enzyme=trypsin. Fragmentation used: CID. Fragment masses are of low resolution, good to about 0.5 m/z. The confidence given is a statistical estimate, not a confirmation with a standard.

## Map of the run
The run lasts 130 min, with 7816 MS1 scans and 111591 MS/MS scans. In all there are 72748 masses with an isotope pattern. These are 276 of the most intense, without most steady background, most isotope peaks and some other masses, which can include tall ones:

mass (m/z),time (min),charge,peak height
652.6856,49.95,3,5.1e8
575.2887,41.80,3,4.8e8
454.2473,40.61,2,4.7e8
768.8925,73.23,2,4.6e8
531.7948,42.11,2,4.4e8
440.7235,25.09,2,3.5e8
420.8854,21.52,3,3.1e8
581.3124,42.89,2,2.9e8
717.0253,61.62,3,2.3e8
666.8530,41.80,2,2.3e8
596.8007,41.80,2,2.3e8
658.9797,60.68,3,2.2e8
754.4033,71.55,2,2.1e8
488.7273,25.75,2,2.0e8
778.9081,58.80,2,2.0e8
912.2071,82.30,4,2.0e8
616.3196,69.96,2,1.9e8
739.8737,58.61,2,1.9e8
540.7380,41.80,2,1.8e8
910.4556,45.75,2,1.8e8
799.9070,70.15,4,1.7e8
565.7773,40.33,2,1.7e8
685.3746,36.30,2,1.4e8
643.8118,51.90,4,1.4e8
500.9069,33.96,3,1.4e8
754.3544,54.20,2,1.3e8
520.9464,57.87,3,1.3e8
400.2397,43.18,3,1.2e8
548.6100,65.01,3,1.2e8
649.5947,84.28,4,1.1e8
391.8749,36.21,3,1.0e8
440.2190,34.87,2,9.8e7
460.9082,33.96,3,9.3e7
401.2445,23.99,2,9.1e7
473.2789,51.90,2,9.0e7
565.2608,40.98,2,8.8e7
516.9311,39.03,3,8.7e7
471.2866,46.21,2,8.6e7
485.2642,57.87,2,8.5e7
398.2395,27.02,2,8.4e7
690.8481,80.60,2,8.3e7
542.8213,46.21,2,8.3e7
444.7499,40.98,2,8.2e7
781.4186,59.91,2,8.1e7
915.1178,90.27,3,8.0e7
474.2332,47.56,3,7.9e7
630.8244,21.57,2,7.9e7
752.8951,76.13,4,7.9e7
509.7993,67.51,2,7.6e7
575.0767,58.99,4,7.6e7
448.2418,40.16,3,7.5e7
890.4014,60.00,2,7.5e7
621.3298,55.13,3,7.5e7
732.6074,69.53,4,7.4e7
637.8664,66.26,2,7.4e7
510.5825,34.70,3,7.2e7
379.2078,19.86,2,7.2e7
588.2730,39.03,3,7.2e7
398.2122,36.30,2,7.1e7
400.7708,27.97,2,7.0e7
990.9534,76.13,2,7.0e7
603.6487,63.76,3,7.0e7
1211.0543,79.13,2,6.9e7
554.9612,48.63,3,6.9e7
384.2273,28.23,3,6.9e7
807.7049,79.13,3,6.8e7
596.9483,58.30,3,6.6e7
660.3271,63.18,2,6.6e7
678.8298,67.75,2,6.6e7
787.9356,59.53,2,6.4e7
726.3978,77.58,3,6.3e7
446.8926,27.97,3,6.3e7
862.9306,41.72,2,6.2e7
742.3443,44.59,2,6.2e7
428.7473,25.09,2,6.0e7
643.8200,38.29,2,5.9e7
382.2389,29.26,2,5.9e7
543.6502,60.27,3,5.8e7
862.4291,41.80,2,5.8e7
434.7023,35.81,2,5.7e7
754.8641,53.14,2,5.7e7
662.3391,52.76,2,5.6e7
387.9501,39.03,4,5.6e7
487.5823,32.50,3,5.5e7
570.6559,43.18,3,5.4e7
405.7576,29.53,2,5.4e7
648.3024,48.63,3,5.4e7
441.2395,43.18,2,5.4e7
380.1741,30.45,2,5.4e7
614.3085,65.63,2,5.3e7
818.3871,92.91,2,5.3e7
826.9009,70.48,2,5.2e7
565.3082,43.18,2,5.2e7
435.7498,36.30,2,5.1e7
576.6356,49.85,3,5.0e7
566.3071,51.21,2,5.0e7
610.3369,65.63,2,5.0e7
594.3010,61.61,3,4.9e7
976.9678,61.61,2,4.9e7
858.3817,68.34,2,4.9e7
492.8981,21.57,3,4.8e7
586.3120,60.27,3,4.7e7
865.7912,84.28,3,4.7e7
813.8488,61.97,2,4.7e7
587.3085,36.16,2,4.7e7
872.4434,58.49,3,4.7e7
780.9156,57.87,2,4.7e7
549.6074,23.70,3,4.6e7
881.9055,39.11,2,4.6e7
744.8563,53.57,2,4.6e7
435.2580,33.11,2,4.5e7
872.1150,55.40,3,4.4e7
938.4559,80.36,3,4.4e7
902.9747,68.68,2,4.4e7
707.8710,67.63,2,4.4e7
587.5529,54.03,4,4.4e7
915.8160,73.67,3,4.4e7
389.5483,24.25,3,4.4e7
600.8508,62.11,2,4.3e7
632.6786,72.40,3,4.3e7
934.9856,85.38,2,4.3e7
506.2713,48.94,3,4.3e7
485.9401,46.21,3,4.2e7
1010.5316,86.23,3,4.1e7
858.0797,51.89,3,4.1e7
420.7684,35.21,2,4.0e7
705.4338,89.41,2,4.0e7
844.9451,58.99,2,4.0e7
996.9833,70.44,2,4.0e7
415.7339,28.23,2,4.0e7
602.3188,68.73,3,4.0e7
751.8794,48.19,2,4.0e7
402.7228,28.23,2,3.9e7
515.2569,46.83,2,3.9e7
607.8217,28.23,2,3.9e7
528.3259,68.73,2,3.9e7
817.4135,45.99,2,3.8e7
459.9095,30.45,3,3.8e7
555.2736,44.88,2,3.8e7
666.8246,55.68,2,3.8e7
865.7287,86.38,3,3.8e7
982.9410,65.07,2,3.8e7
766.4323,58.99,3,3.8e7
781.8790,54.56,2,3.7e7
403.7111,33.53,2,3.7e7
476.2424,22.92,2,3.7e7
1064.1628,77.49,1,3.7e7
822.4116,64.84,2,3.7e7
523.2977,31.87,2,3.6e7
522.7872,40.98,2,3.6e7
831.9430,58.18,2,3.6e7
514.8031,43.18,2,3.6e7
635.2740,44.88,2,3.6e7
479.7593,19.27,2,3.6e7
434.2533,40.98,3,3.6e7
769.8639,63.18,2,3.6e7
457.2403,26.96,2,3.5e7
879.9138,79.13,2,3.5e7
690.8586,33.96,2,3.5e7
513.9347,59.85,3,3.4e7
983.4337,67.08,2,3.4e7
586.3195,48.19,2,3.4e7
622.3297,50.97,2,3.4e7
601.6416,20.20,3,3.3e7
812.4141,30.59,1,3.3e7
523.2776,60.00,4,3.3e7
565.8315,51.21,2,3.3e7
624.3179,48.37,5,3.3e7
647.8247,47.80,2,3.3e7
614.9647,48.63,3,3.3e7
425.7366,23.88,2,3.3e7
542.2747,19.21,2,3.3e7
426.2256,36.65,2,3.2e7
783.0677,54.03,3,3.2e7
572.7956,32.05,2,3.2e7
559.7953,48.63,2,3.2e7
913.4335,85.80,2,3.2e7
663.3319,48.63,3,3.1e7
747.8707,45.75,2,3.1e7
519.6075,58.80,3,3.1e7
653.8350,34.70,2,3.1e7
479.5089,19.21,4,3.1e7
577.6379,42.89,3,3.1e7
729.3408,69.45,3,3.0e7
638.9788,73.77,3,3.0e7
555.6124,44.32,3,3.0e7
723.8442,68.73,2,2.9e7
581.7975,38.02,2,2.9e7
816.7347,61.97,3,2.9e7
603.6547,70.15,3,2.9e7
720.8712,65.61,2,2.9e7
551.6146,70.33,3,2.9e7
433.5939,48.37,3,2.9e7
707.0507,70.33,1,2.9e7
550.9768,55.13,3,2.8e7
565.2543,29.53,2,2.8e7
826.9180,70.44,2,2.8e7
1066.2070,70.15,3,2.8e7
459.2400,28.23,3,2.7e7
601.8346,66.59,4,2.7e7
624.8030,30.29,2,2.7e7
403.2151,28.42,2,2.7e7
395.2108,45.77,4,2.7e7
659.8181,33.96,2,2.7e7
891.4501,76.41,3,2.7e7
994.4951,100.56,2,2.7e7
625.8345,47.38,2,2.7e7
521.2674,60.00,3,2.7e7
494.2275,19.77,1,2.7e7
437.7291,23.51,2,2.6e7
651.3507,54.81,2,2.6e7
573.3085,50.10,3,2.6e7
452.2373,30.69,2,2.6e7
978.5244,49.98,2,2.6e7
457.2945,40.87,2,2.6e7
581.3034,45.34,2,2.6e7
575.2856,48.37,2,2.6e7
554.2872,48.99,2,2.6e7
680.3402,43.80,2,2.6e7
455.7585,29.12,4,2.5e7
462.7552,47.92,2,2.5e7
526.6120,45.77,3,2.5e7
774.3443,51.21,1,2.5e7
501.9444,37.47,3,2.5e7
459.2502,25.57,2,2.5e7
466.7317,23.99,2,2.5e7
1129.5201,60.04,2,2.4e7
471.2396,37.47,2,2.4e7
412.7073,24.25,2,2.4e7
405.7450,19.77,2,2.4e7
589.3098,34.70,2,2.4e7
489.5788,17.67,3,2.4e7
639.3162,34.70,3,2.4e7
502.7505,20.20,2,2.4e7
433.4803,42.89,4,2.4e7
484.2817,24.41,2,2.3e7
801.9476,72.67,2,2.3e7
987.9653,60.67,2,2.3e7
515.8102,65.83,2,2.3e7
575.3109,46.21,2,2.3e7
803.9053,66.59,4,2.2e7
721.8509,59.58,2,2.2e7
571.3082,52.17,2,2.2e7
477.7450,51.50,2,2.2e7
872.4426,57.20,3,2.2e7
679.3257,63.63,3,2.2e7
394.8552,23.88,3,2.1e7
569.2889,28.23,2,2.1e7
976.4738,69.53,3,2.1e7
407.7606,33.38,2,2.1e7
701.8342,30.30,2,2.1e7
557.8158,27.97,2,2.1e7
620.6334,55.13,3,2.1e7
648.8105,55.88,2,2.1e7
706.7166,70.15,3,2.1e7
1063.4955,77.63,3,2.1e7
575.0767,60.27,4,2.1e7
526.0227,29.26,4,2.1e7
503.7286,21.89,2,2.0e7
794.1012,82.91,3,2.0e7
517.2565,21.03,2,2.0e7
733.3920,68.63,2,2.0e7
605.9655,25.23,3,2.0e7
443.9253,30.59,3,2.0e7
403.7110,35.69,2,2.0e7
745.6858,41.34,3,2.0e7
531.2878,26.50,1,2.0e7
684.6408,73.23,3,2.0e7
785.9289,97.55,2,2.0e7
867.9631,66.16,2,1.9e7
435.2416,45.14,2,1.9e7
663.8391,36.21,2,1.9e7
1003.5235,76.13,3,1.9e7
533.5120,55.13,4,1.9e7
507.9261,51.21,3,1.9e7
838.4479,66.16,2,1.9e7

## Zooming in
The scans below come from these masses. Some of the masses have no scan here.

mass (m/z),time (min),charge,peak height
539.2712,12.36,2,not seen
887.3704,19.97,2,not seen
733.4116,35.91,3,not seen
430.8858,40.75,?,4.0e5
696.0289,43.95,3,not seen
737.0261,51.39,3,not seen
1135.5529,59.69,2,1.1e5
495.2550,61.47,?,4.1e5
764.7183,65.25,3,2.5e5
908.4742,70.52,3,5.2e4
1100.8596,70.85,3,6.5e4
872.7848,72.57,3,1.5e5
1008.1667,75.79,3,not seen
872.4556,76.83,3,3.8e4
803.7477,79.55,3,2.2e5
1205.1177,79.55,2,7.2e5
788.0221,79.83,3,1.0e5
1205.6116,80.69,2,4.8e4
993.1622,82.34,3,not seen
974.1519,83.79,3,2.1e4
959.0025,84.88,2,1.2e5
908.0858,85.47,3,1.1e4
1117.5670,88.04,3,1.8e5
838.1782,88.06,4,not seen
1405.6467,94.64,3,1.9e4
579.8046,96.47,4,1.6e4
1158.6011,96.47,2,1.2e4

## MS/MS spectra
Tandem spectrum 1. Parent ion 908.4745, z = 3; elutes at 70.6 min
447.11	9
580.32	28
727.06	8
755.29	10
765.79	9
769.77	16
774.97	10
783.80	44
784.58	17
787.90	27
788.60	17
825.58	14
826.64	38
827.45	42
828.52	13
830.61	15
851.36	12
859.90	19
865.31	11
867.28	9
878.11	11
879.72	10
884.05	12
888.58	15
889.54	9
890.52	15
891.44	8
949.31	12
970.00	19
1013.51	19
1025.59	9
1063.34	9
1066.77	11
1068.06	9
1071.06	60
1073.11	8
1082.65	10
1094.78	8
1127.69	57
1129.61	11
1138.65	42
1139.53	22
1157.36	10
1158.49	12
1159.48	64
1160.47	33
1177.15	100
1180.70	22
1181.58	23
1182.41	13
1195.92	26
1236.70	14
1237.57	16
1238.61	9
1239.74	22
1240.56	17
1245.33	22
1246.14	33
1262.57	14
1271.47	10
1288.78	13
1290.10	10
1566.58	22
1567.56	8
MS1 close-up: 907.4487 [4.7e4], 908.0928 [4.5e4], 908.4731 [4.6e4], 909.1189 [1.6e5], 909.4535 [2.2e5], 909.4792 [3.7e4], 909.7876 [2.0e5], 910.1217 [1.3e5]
Peak identities: no ion series assigned
Match: no reliable match

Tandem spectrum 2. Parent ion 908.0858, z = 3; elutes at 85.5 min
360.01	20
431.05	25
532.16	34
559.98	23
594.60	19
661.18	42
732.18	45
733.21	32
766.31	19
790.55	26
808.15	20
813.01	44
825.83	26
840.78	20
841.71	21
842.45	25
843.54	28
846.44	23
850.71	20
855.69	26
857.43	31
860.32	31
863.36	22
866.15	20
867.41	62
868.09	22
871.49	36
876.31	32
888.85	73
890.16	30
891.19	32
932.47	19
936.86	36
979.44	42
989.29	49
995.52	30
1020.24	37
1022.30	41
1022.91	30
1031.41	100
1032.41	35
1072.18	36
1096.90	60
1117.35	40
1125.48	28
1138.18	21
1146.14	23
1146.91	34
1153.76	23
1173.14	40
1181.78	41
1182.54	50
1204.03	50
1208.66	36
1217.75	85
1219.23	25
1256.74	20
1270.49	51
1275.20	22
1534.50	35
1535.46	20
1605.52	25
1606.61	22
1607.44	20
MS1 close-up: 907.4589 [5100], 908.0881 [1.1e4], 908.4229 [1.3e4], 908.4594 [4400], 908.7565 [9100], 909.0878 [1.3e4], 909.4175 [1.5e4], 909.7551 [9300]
Peak identities: 1031.41 = b19++ | 1217.75 = b23++ | 867.41 = b16++ | 1204.03 = y22++ | 989.29 = y9 | 732.18 = y7 | 661.18 = y6 | 1181.78 = b22++ | 1022.30 = y19++ | 1117.35 = y11 | 1072.18 = y20++ | 1534.50 = b13 | 532.16 = y5 | 1146.91 = b21++ | 860.32 = y8 | 1605.52 = b14 | 431.05 = y4 | 1153.76 = y21++ | 1606.61 = b14 13C | 1535.46 = b13 13C | 360.01 = y3 | 766.31 = b7 | 594.60 = y12++
Match: AIMTYVSCFYHAFAGAEQAETAANR
Certainty: secure, 99%
Also possible: none

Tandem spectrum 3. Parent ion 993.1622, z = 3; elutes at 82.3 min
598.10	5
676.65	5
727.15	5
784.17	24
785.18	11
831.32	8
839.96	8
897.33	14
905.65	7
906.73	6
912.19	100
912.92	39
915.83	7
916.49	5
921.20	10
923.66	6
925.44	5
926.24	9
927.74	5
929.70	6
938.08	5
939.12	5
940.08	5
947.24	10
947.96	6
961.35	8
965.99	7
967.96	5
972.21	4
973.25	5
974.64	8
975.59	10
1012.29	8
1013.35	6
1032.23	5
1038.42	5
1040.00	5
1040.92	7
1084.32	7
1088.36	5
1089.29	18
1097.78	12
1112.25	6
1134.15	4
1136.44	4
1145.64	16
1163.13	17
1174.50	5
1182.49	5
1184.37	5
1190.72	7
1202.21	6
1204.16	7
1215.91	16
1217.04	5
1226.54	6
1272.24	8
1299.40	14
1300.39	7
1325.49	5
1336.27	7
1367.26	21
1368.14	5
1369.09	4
Peak identities: 912.19 = y24+++ | 784.17 = y6 | 1367.26 = y24++ | 1089.29 = y19++ or b20-NH3++ | 1145.64 = y20++ | 897.33 = y7 | 1299.40 = y11 | 1097.78 = b20++ | 785.18 = y6 13C | 1012.29 = y8 | 839.96 = b15++ or y22+++ | 961.35 = a9 | 974.64 = b18-H2O++ | 1272.24 = b23++ | 1190.72 = b22++ | 1300.39 = y11 13C | 1040.92 = b19++ | 1336.27 = b24++ | 1202.21 = y21++ | 1013.35 = y8 13C | 947.96 = b17++ | 727.15 = y5 | 1038.42 = y18++ | 1184.37 = y10 | 598.10 = y4
Match: IMSENLLTSIHILNVDTADIGEYQC(cam)K
Certainty: secure, 99%
Also possible: none

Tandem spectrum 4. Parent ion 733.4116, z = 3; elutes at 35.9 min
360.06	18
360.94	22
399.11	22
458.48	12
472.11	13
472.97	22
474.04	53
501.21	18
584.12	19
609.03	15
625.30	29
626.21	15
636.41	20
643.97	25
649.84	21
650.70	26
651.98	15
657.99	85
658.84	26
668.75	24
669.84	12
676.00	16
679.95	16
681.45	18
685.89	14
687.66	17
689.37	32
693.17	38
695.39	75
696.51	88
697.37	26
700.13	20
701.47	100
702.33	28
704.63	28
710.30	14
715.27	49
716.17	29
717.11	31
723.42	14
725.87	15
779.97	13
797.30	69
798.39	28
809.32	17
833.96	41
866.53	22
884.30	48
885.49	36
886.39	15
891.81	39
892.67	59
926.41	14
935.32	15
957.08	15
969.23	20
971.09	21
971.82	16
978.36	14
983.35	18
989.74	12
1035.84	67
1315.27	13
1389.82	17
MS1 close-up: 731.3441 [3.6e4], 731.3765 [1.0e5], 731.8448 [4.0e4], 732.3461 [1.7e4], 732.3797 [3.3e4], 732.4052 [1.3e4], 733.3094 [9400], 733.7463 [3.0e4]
Peak identities: 701.47 = b14++ | 657.99 = b13++ | 695.39 = y14++ | 797.30 = y8 | 1035.84 = y21++ | 884.30 = y9 | 891.81 = y18++ | 798.39 = y8 13C | 399.11 = b4-NH3 or y8++ | 866.53 = y9-H2O | 971.09 = y20++ | 700.13 = y7 | 969.23 = b20-H2O++ | 584.12 = b6 | 983.35 = y10 | 681.45 = b7 | 809.32 = b8 | 1389.82 = y14 | 978.36 = b20++
Match: KEASPAPKPPVLVSPSGSPQPK
Certainty: secure, 99%
Also possible: none

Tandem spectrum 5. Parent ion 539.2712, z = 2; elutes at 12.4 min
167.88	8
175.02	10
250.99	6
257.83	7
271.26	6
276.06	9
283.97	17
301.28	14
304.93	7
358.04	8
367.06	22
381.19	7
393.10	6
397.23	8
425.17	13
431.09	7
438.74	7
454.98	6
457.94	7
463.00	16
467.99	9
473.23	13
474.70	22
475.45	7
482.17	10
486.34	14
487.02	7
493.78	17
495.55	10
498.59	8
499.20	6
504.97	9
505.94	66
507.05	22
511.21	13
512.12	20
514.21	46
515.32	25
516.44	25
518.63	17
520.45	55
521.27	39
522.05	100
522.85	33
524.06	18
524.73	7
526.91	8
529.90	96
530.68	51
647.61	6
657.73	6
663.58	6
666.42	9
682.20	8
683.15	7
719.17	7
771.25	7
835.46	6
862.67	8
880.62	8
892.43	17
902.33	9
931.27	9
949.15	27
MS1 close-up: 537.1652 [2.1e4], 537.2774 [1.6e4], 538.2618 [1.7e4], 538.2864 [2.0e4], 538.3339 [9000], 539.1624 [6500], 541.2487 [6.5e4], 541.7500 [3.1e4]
Peak identities: 529.90 = precursor-H2O++ | 283.97 = b3-NH3 | 892.43 = y8 | 301.28 = b3 | 473.23 = y4-H2O | 358.04 = b4 | 771.25 = b8 | 475.45 = y9++
Match: KGDGTQLAC(cam)K
Certainty: favoured, 70%
Also possible: none

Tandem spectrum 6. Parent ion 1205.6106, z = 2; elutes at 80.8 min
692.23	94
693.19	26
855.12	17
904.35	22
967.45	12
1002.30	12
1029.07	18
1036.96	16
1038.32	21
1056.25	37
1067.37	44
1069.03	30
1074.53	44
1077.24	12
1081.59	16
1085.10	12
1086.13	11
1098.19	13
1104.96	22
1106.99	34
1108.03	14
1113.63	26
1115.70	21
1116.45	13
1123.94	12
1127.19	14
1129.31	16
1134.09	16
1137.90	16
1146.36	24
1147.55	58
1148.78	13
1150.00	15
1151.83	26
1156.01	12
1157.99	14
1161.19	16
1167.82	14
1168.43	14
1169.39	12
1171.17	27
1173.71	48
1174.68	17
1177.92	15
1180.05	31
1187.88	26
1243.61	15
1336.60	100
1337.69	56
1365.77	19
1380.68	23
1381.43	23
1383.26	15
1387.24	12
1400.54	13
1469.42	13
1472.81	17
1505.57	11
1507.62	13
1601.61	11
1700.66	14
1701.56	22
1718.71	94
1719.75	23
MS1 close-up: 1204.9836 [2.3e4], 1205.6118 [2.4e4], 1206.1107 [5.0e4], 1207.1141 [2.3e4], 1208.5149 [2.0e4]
Peak identities: 1336.60 = y12 | 692.23 = y6 | 1718.71 = b17 | 1337.69 = y12 13C | 1067.37 = y9 | 1074.53 = b11 | 693.19 = y6 13C | 1719.75 = b17 13C | 904.35 = y8 | 1700.66 = b17-H2O | 1601.61 = b16-H2O
Match: SLLSGEETGSLPGN(deam)YLVPIYSGR
Certainty: uncertain, 55%
Also possible: none

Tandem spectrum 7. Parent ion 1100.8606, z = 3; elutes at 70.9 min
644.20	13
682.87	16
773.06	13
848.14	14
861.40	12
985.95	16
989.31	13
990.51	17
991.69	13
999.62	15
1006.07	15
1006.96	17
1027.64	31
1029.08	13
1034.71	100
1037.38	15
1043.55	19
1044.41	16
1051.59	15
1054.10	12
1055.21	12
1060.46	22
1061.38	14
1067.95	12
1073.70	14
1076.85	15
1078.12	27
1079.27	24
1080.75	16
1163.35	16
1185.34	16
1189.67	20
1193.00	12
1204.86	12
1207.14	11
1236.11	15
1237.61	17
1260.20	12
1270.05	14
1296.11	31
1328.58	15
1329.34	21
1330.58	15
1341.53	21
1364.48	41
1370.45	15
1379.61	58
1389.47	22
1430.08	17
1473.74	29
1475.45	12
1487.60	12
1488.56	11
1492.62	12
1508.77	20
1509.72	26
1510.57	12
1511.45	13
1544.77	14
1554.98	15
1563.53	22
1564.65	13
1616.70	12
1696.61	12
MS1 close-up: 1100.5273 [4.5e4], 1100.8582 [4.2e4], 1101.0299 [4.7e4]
Peak identities: 1364.48 = y25++ | 1027.64 = b20++ or b10-H2O | 1509.72 = b14-H2O | 1563.53 = b30++ | 1508.77 = y28++ | 1043.55 = y9 | 1430.08 = y26++ | 985.95 = y19++ | 1185.34 = y22++ | 1044.41 = y9 13C | 999.62 = b19++ | 1328.58 = b26++ | 1544.77 = y15 | 773.06 = y15++ | 644.20 = y5 | 1510.57 = b14-H2O 13C | 1487.60 = y14 | 1488.56 = y14 13C
Match: AVLASMDNENM(ox)HTPDIGGQGTTSQAIQDIIR isolated at M+1
Certainty: uncertain, 60%
Also possible: none

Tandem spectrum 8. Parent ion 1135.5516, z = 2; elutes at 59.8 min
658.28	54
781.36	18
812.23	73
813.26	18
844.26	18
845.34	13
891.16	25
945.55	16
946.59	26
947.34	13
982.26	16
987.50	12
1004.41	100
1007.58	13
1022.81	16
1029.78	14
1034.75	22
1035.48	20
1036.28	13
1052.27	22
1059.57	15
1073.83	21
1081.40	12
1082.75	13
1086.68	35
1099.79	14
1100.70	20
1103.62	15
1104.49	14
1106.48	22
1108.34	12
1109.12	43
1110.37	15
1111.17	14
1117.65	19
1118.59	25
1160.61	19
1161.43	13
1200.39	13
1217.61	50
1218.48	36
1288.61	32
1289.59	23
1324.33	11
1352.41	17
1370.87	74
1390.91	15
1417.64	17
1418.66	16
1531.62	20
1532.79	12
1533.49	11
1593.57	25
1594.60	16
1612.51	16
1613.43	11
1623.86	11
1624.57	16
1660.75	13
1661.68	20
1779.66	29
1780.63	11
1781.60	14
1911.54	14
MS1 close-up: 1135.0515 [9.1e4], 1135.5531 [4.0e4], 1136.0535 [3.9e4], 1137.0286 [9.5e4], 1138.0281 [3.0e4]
Peak identities: 658.28 = y6 | 1217.61 = y12 | 1109.12 = b10 | 1218.48 = y12 13C | 1288.61 = y13 | 1779.66 = b17-H2O | 1593.57 = b15-H2O | 1289.59 = y13 13C | 1052.27 = b9 | 1035.48 = b9-NH3 | 1531.62 = y15 | 1160.61 = y11 | 844.26 = y8 | 1417.64 = y14 | 1418.66 = y14 13C | 945.55 = y9 | 1036.28 = b9-NH3 13C | 1161.43 = y11 13C | 1660.75 = y16 | 1532.79 = y15 13C | 1324.33 = b12
Match: YTC(cam)LAENEAGSQTSVGELIVK isolated at M+1
Certainty: favoured, 70%
Also possible: YTC(cam)LAEN(deam)EAGSQTSVGELIVK - outside chance, 15%

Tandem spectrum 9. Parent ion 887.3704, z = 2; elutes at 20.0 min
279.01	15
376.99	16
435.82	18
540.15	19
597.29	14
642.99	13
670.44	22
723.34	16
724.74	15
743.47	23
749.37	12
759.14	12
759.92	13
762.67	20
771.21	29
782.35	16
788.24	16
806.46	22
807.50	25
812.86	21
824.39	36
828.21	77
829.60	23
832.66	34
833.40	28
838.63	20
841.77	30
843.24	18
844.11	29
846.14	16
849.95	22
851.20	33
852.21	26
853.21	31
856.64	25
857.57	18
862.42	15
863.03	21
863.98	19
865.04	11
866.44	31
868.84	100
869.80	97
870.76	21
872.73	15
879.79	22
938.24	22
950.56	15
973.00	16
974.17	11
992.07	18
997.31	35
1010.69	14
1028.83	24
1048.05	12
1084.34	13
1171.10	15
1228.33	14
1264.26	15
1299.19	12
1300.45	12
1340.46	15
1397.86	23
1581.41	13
Peak identities: 997.31 = y10 | 853.21 = y8 | 743.47 = y16++ | 376.99 = y3 | 782.35 = y7 | 1340.46 = b16 | 597.29 = y5 | 1228.33 = y13 | 1084.34 = y11 | 1581.41 = b19-H2O | 759.14 = b10-H2O
Match: GSSGGQ(deam)AGSSGSAGQYGSDR
Certainty: favoured, 70%
Also possible: GSSGGQAGSSGSAGQYGSDR isolated at M+1 - outside chance, 20%

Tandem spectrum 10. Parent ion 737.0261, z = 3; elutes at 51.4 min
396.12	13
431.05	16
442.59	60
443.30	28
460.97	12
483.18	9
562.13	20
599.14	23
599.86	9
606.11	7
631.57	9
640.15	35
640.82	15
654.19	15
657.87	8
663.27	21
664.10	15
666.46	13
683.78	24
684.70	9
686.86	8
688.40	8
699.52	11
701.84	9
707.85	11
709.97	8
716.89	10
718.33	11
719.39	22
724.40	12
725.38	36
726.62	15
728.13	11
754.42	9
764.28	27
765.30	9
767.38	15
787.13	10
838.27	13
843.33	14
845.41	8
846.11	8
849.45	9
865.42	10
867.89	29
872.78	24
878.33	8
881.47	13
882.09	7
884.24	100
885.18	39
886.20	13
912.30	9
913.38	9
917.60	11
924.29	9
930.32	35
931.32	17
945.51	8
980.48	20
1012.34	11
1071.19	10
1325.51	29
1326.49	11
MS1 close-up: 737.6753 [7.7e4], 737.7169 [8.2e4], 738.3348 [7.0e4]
Peak identities: 884.24 = y8 | 442.59 = y8++ | 885.18 = y8 13C | 930.32 = b10 | 640.15 = y12++ | 1325.51 = b14 | 683.78 = y13++ | 599.14 = b13++ | 719.39 = y14++ | 663.27 = b14++ | 562.13 = b6 | 931.32 = b10 13C | 654.19 = b14-H2O++ | 843.33 = b9 | 1012.34 = y9 | 1326.49 = b14 13C | 787.13 = y7 or b17-H2O++ | 912.30 = b10-H2O
Match: C(cam)TAGATPLASPGLQPPAEDEAR
Certainty: probable, 90%
Also possible: none

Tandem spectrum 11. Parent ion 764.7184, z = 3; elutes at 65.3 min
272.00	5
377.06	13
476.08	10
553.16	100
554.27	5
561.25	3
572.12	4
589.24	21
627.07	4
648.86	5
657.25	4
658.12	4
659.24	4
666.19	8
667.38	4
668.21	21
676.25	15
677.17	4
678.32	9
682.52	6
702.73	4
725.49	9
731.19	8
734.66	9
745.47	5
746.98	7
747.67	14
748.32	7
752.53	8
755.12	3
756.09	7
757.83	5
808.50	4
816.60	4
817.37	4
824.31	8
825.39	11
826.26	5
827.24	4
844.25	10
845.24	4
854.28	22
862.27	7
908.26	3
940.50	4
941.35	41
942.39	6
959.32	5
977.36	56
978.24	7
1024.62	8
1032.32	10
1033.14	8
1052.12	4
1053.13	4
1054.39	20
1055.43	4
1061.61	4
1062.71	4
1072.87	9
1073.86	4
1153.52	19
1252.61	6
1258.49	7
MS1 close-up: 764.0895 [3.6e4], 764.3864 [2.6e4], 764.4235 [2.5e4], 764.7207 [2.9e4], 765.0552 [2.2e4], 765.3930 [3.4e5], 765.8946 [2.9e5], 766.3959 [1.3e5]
Peak identities: no ion series assigned
Match: no peptide assigned

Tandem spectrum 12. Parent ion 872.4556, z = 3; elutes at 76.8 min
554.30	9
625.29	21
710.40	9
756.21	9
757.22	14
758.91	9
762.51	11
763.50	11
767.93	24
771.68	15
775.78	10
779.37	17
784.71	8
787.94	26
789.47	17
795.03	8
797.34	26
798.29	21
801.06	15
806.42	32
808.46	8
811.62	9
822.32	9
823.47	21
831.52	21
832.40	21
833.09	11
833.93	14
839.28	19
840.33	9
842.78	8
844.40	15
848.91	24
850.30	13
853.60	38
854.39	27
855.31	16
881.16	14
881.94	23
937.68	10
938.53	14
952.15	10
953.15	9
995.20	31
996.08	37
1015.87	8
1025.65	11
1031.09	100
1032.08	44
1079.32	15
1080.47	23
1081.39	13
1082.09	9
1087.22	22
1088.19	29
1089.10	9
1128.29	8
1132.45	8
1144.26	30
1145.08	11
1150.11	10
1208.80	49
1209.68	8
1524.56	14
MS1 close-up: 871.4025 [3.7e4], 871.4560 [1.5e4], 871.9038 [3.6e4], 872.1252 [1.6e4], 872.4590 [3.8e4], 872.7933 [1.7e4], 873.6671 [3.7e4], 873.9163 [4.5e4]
Peak identities: 1031.09 = y18++ | 1208.80 = y21++ | 853.60 = b8 | 806.42 = b15++ or y21+++ | 995.20 = y17++ | 1144.26 = y20++ | 767.93 = y13++ | 1080.47 = b10 | 625.29 = b6 | 839.28 = y22+++ | 1081.39 = b10 13C | 554.30 = b5
Match: VVELLADIVQNSSLEDSQIEKER isolated at M+1
Certainty: uncertain, 40%
Also possible: VVELLADIVQ(deam)NSSLEDSQIEKER - outside chance, 25%; VVELLADIVQN(deam)SSLEDSQIEKER - outside chance, 15%

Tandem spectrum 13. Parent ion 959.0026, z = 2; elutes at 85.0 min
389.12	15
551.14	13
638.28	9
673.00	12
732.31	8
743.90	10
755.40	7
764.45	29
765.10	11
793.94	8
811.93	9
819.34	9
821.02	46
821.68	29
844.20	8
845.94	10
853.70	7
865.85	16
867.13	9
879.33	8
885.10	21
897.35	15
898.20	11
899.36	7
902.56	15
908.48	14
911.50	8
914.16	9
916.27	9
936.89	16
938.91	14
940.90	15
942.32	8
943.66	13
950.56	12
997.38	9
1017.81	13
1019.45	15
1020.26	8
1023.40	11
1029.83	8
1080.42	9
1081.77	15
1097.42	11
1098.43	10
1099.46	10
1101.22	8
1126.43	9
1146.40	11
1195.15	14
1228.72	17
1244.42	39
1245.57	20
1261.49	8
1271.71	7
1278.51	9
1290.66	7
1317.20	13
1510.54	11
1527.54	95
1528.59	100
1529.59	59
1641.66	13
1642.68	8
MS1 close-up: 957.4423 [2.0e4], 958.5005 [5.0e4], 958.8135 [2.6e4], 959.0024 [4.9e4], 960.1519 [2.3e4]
Peak identities: 1528.59 = b13 | 1527.54 = y13 | 1529.59 = b13 13C | 821.02 = y14++ | 1244.42 = y10 | 764.45 = y13++ | 885.10 = y15++ | 1245.57 = y10 13C | 1019.45 = b9 | 897.35 = y7 | 389.12 = b3 | 551.14 = y4 | 1641.66 = b14 | 1097.42 = y9 | 1510.54 = b13-H2O or y13-NH3 | 819.34 = b7 | 1080.42 = y9-NH3 | 1278.51 = b11 | 638.28 = y5 | 1020.26 = b9 13C | 1261.49 = b11-NH3 | 879.33 = y7-H2O | 1642.68 = b14 13C | 755.40 = y13-H2O++
Match: FQIPSVFTVC(cam)VSYLQK isolated at M+1
Certainty: probable, 90%
Also possible: none

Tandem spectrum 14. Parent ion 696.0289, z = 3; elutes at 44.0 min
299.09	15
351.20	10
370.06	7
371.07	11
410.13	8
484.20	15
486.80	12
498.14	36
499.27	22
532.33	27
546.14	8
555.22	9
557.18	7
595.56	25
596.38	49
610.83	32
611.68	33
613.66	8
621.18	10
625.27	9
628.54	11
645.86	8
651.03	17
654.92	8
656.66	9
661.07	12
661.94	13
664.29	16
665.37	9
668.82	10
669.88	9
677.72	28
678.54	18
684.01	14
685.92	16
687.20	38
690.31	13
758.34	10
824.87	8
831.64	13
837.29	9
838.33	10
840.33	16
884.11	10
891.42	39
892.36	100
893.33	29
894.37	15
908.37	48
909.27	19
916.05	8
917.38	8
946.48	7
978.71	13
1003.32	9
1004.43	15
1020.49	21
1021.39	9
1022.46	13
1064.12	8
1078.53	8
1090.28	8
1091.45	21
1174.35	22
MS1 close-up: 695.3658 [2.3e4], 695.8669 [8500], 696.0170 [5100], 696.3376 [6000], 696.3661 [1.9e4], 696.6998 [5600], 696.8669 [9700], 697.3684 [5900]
Peak identities: 596.38 = y11++ | 840.33 = y16++ | 1078.53 = y10 | 645.86 = y12++ | 546.14 = y5-H2O
Match: YKDMGTVVLGKLESGSIC(cam)K isolated at M+1
Certainty: uncertain, 60%
Also possible: none

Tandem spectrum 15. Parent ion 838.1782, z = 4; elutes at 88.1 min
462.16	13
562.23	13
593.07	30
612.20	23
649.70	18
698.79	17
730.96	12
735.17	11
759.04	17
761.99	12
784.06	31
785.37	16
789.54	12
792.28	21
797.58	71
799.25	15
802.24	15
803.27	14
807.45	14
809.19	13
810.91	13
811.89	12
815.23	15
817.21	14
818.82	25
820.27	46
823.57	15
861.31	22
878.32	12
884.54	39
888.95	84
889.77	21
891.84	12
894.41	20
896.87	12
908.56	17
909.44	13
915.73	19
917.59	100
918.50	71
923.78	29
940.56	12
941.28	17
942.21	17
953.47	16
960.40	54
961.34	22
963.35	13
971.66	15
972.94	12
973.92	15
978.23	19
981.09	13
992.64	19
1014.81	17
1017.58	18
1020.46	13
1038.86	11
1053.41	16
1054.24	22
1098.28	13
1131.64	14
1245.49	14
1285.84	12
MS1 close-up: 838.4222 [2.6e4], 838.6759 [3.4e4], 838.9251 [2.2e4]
Peak identities: 917.59 = y18++ | 888.95 = y17++ | 797.58 = y23+++ | 960.40 = b9 | 884.54 = y25+++ | 961.34 = b9 13C | 861.31 = y8 | 978.23 = b19++ | 1017.58 = y20++ | 1131.64 = b22++ | 462.16 = y4
Match: DIEIGDGFLPVC(cam)SLGPGQVGHLNLGQDVSSLR
Certainty: probable, 90%
Also possible: none

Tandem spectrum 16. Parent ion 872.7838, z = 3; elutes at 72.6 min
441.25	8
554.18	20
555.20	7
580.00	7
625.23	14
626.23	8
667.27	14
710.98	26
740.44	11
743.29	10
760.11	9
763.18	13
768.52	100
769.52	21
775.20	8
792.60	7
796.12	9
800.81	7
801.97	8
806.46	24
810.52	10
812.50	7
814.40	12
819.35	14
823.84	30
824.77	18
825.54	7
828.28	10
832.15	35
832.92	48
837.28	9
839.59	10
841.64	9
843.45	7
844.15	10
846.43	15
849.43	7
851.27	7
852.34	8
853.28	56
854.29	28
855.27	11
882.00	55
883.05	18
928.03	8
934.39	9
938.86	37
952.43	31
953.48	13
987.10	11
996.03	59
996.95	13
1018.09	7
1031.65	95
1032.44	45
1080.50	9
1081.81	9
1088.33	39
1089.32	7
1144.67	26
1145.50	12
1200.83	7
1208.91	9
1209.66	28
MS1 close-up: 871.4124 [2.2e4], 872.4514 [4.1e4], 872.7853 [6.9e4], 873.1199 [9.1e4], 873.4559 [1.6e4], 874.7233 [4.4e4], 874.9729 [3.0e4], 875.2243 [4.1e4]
Peak identities: 768.52 = y13++ | 1031.65 = y18++ | 996.03 = y17++ | 853.28 = b8 | 882.00 = y15++ | 1088.33 = y19++ | 938.86 = y16++ | 832.15 = y14++ | 952.43 = b9 | 854.29 = b8 13C | 710.98 = y12++ | 1144.67 = y20++ | 806.46 = b15++ or y21+++ | 554.18 = b5 | 667.27 = y11++ | 625.23 = b6 | 953.48 = b9 13C | 740.44 = b7 | 839.59 = y22+++ | 934.39 = b9-H2O | 1080.50 = b10 | 1208.91 = y21++ | 441.25 = b4 | 555.20 = b5 13C
Match: VVELLADIVQN(deam)SSLEDSQIEKER isolated at M+1
Certainty: probable, 85%
Also possible: none

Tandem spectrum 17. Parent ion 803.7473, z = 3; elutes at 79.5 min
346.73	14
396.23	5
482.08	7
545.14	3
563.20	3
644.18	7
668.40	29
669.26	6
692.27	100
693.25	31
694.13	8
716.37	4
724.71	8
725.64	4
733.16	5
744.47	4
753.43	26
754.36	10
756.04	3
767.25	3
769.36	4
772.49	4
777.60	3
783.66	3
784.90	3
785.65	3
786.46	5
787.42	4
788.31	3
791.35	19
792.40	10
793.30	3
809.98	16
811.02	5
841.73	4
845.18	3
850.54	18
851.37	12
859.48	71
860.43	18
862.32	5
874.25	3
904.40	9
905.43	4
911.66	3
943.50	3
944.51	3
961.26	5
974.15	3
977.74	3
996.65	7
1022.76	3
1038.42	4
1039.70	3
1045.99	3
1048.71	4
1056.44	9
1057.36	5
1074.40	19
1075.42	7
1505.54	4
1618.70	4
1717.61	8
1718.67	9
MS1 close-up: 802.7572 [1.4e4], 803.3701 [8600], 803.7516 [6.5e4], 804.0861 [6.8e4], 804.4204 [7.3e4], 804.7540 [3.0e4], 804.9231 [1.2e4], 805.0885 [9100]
Peak identities: 692.27 = y6 | 859.48 = b17++ | 693.25 = y6 13C | 668.40 = y12++ | 753.43 = b15++ | 1074.40 = b11 | 791.35 = y7 | 850.54 = b17-H2O++ | 809.98 = b16++ | 346.73 = y6++ | 792.40 = y7 13C | 904.40 = y8 | 1718.67 = b17 13C | 1056.44 = b11-H2O | 724.71 = y13++ | 1717.61 = b17 | 482.08 = y4 | 1075.42 = b11 13C | 961.26 = b10 | 1057.36 = b11-H2O 13C | 396.23 = y7++ | 905.43 = y8 13C | 1048.71 = y20++ | 1505.54 = b15 | 1618.70 = b16 | 874.25 = b9 | 1045.99 = b20++
Match: SLLSGEETGSLPGNYLVPIYSGR
Certainty: probable, 90%
Also possible: none

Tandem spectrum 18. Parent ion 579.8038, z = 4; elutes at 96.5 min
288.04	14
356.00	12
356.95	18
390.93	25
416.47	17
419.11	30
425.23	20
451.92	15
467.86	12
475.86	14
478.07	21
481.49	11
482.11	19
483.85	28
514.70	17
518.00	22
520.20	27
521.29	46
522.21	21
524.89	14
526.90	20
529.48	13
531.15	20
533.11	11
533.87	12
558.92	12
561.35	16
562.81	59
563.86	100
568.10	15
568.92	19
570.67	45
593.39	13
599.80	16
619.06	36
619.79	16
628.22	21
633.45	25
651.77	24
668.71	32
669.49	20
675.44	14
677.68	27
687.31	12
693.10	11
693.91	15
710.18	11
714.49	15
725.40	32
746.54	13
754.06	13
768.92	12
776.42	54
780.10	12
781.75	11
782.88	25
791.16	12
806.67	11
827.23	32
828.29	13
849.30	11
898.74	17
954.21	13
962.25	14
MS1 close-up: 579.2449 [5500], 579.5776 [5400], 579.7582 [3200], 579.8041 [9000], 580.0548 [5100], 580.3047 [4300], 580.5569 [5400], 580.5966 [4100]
Peak identities: 570.67 = y10++ | 419.11 = y3 | 520.20 = y4 or b4 | 677.68 = y12++ | 628.22 = y11++ | 425.23 = b7++ | 288.04 = y2 | 746.54 = b13++ | 954.21 = y8 | 781.75 = b14++ | 849.30 = b7
Match: FKPFTVEIVDSVEAYATMLR
Certainty: secure, 99%
Also possible: none

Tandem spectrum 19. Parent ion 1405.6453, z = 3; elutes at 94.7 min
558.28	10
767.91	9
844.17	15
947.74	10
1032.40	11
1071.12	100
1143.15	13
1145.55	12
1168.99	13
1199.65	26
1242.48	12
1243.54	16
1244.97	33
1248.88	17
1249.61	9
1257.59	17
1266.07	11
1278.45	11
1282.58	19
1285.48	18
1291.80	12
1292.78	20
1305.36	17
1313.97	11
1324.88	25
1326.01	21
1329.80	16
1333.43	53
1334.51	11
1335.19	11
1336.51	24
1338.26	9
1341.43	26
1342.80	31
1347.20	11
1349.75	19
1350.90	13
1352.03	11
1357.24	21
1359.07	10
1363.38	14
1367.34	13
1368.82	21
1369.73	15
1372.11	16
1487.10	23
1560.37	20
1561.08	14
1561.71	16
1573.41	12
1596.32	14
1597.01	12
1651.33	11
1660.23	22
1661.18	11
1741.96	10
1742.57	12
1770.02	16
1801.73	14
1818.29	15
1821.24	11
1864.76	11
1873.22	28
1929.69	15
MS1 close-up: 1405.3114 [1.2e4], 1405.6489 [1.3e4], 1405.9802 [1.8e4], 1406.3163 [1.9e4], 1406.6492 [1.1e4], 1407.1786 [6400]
Peak identities: 1071.12 = y18++ | 1244.97 = y10 | 1873.22 = y31++ | 1487.10 = y25++ | 1357.24 = y23++ or b23++ | 1292.78 = y22++ | 1929.69 = y16 or y32++ | 1801.73 = y15 | 1596.32 = y27++ | 1561.08 = y26++ | 1242.48 = b10 | 1742.57 = y29++ | 1313.97 = b22++ | 558.28 = y9++
Match: LNEIDFYEAFMEEPMTIPDKPN(deam)SEEEIVSFVEEHR
Certainty: uncertain, 50%
Also possible: LNEIDFYEAFMEEPMTIPDKPNSEEEIVSFVEEHR isolated at M+1 - outside chance, 15%

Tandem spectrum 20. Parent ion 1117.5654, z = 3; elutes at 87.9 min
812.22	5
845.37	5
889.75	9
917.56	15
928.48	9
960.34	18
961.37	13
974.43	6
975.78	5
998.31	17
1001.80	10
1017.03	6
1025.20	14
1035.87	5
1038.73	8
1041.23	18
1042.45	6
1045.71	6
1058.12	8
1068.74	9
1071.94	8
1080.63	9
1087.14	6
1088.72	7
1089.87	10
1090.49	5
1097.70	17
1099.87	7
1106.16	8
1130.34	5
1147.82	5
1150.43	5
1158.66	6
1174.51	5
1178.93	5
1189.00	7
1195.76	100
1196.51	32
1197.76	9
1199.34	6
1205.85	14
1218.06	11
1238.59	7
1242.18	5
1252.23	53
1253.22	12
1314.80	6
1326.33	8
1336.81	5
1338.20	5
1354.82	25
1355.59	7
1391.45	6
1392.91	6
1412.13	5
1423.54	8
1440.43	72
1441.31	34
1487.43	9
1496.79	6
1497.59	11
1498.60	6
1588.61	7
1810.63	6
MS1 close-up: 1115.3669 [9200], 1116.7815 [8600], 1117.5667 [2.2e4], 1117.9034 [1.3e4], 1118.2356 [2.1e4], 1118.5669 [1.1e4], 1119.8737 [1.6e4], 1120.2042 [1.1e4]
Peak identities: 1195.76 = y23++ | 1440.43 = y28++ | 1252.23 = y24++ | 960.34 = b9 | 1041.23 = y30+++ | 1097.70 = y21++ | 917.56 = y18++ | 961.37 = b9 13C | 928.48 = b18++ | 1496.79 = y29++ | 974.43 = y9
Match: DIEIGDGFLPVC(cam)SLGPGQVGHLNLGQDVSSLR isolated at M+1
Certainty: uncertain, 55%
Also possible: DIEIGDGFLPVC(cam)SLGPGQVGHLN(deam)LGQDVSSLR - outside chance, 15%; DIEIGDGFLPVC(cam)SLGPGQVGHLNLGQ(deam)DVSSLR - outside chance, 10%; DIEIGDGFLPVC(cam)SLGPGQ(deam)VGHLNLGQDVSSLR - outside chance, 5%

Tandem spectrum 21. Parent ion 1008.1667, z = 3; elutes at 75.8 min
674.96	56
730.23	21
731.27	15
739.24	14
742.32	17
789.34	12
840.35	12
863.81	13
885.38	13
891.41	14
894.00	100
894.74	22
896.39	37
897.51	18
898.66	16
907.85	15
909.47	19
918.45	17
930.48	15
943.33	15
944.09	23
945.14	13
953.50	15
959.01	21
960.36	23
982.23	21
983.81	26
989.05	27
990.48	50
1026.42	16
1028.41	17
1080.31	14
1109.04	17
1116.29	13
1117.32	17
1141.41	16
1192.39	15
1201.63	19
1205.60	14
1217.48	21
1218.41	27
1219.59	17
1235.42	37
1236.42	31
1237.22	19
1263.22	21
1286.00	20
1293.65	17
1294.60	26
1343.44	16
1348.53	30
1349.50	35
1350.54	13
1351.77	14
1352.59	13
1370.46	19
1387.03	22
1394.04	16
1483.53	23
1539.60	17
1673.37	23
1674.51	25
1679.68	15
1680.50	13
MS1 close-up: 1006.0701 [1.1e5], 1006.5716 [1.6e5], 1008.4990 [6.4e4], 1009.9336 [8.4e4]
Peak identities: 894.00 = y16++ | 674.96 = y12++ | 896.39 = y8 | 1235.42 = b11 | 1236.42 = b11 13C | 1348.53 = y12 | 1218.41 = b11-NH3 | 1217.48 = b11-H2O | 897.51 = y8 13C | 1028.41 = y19++ | 1219.59 = b11-NH3 13C | 1394.04 = y25++ | 943.33 = y17++ | 739.24 = y13++
Match: YASIC(cam)QQN(deam)GIVPIVEPEILPDGDHDLK isolated at M+1
Certainty: favoured, 80%
Also possible: none

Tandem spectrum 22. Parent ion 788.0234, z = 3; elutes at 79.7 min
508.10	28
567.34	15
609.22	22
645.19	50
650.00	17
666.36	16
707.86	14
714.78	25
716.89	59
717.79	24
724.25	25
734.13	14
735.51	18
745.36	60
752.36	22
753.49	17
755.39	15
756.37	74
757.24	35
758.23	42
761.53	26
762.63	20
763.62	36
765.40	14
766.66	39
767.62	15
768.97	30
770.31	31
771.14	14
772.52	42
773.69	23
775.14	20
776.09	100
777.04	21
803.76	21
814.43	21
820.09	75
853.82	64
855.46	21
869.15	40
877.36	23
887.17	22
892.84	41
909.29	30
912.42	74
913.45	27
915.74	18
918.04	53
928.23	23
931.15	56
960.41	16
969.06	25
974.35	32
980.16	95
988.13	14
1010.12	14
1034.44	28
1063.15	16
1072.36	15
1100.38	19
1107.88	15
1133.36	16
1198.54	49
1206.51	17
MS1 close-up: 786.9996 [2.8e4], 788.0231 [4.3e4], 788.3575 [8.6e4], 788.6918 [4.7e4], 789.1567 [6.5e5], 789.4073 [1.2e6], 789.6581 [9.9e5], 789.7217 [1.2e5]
Peak identities: 980.16 = b18++ | 758.23 = y14++ | 1100.38 = y10 | 1133.36 = b11 | 666.36 = y6 | 567.34 = y5 or b11++
Match: DEGFNITAGIDEETGFVYGGN(deam)R
Certainty: outside chance, 20%
Also possible: DEGFNITAGIDEETGFVYGGNR isolated at M+1 - outside chance, 20%

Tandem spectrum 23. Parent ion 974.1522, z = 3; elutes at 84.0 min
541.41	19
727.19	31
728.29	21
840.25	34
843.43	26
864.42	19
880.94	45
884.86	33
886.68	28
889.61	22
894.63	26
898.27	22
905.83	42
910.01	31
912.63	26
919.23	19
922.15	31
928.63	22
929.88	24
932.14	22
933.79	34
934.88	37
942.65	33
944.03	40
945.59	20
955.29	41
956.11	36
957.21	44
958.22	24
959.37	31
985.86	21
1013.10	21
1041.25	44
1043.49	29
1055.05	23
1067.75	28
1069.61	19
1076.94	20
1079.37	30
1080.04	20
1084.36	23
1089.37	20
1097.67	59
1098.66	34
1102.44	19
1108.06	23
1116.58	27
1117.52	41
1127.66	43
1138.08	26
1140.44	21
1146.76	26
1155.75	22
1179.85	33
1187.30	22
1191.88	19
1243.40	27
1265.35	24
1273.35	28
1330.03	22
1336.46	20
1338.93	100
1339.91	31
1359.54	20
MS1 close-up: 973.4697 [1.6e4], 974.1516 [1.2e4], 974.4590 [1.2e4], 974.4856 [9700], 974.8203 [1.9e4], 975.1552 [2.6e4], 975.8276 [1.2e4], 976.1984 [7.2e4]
Against scan 3, the neutral mass is about 57.03 Da lighter. The peaks in common include scan 3's b19++, b20++ and b24++. Shifted by that mass, divided by the ion's charge: that scan's y6 to 727.19, y7 to 840.25, y8 to 955.29, y24++ to 1338.93.
Peak identities: 1338.93 = y24++ | 1097.67 = b20++ | 1041.25 = b19++ | 955.29 = y8 | 840.25 = y7 | 910.01 = y16++ | 727.19 = y6 | 1336.46 = b24++ | 1102.44 = b10
Match: IMSENLLTSIHILNVDTADIGEYQCK
Certainty: probable, 90%
Also possible: none

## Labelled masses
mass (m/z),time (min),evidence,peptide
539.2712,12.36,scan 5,KGDGTQLAC(cam)K (uncertain)
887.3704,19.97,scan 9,GSSGGQ(deam)AGSSGSAGQYGSDR (uncertain)
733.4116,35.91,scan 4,KEASPAPKPPVLVSPSGSPQPK
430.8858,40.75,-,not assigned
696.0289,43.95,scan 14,YKDMGTVVLGKLESGSIC(cam)K isolated at M+1 (uncertain)
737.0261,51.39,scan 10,C(cam)TAGATPLASPGLQPPAEDEAR
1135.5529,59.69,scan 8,YTC(cam)LAENEAGSQTSVGELIVK isolated at M+1 (uncertain)
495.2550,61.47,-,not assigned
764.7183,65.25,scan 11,not assigned
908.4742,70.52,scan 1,not assigned
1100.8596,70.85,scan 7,AVLASMDNENM(ox)HTPDIGGQGTTSQAIQDIIR isolated at M+1 (uncertain)
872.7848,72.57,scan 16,VVELLADIVQN(deam)SSLEDSQIEKER isolated at M+1
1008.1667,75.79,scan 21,YASIC(cam)QQN(deam)GIVPIVEPEILPDGDHDLK isolated at M+1 (uncertain)
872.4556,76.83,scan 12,VVELLADIVQNSSLEDSQIEKER isolated at M+1 (modification uncertain)
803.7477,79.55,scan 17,SLLSGEETGSLPGNYLVPIYSGR
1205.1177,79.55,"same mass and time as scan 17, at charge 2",SLLSGEETGSLPGNYLVPIYSGR
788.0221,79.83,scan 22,DEGFNITAGIDEETGFVYGGN(deam)R (only a guess)
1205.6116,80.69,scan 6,SLLSGEETGSLPGN(deam)YLVPIYSGR (uncertain)
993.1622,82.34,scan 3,IMSENLLTSIHILNVDTADIGEYQC(cam)K
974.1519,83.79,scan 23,IMSENLLTSIHILNVDTADIGEYQCK
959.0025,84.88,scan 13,FQIPSVFTVC(cam)VSYLQK isolated at M+1
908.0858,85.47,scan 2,AIMTYVSCFYHAFAGAEQAETAANR
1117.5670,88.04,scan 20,DIEIGDGFLPVC(cam)SLGPGQVGHLNLGQDVSSLR isolated at M+1 (modification uncertain)
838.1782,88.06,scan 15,DIEIGDGFLPVC(cam)SLGPGQVGHLNLGQDVSSLR
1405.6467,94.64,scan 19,LNEIDFYEAFMEEPMTIPDKPN(deam)SEEEIVSFVEEHR (only a guess)
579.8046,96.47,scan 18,FKPFTVEIVDSVEAYATMLR
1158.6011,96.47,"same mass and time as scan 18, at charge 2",FKPFTVEIVDSVEAYATMLR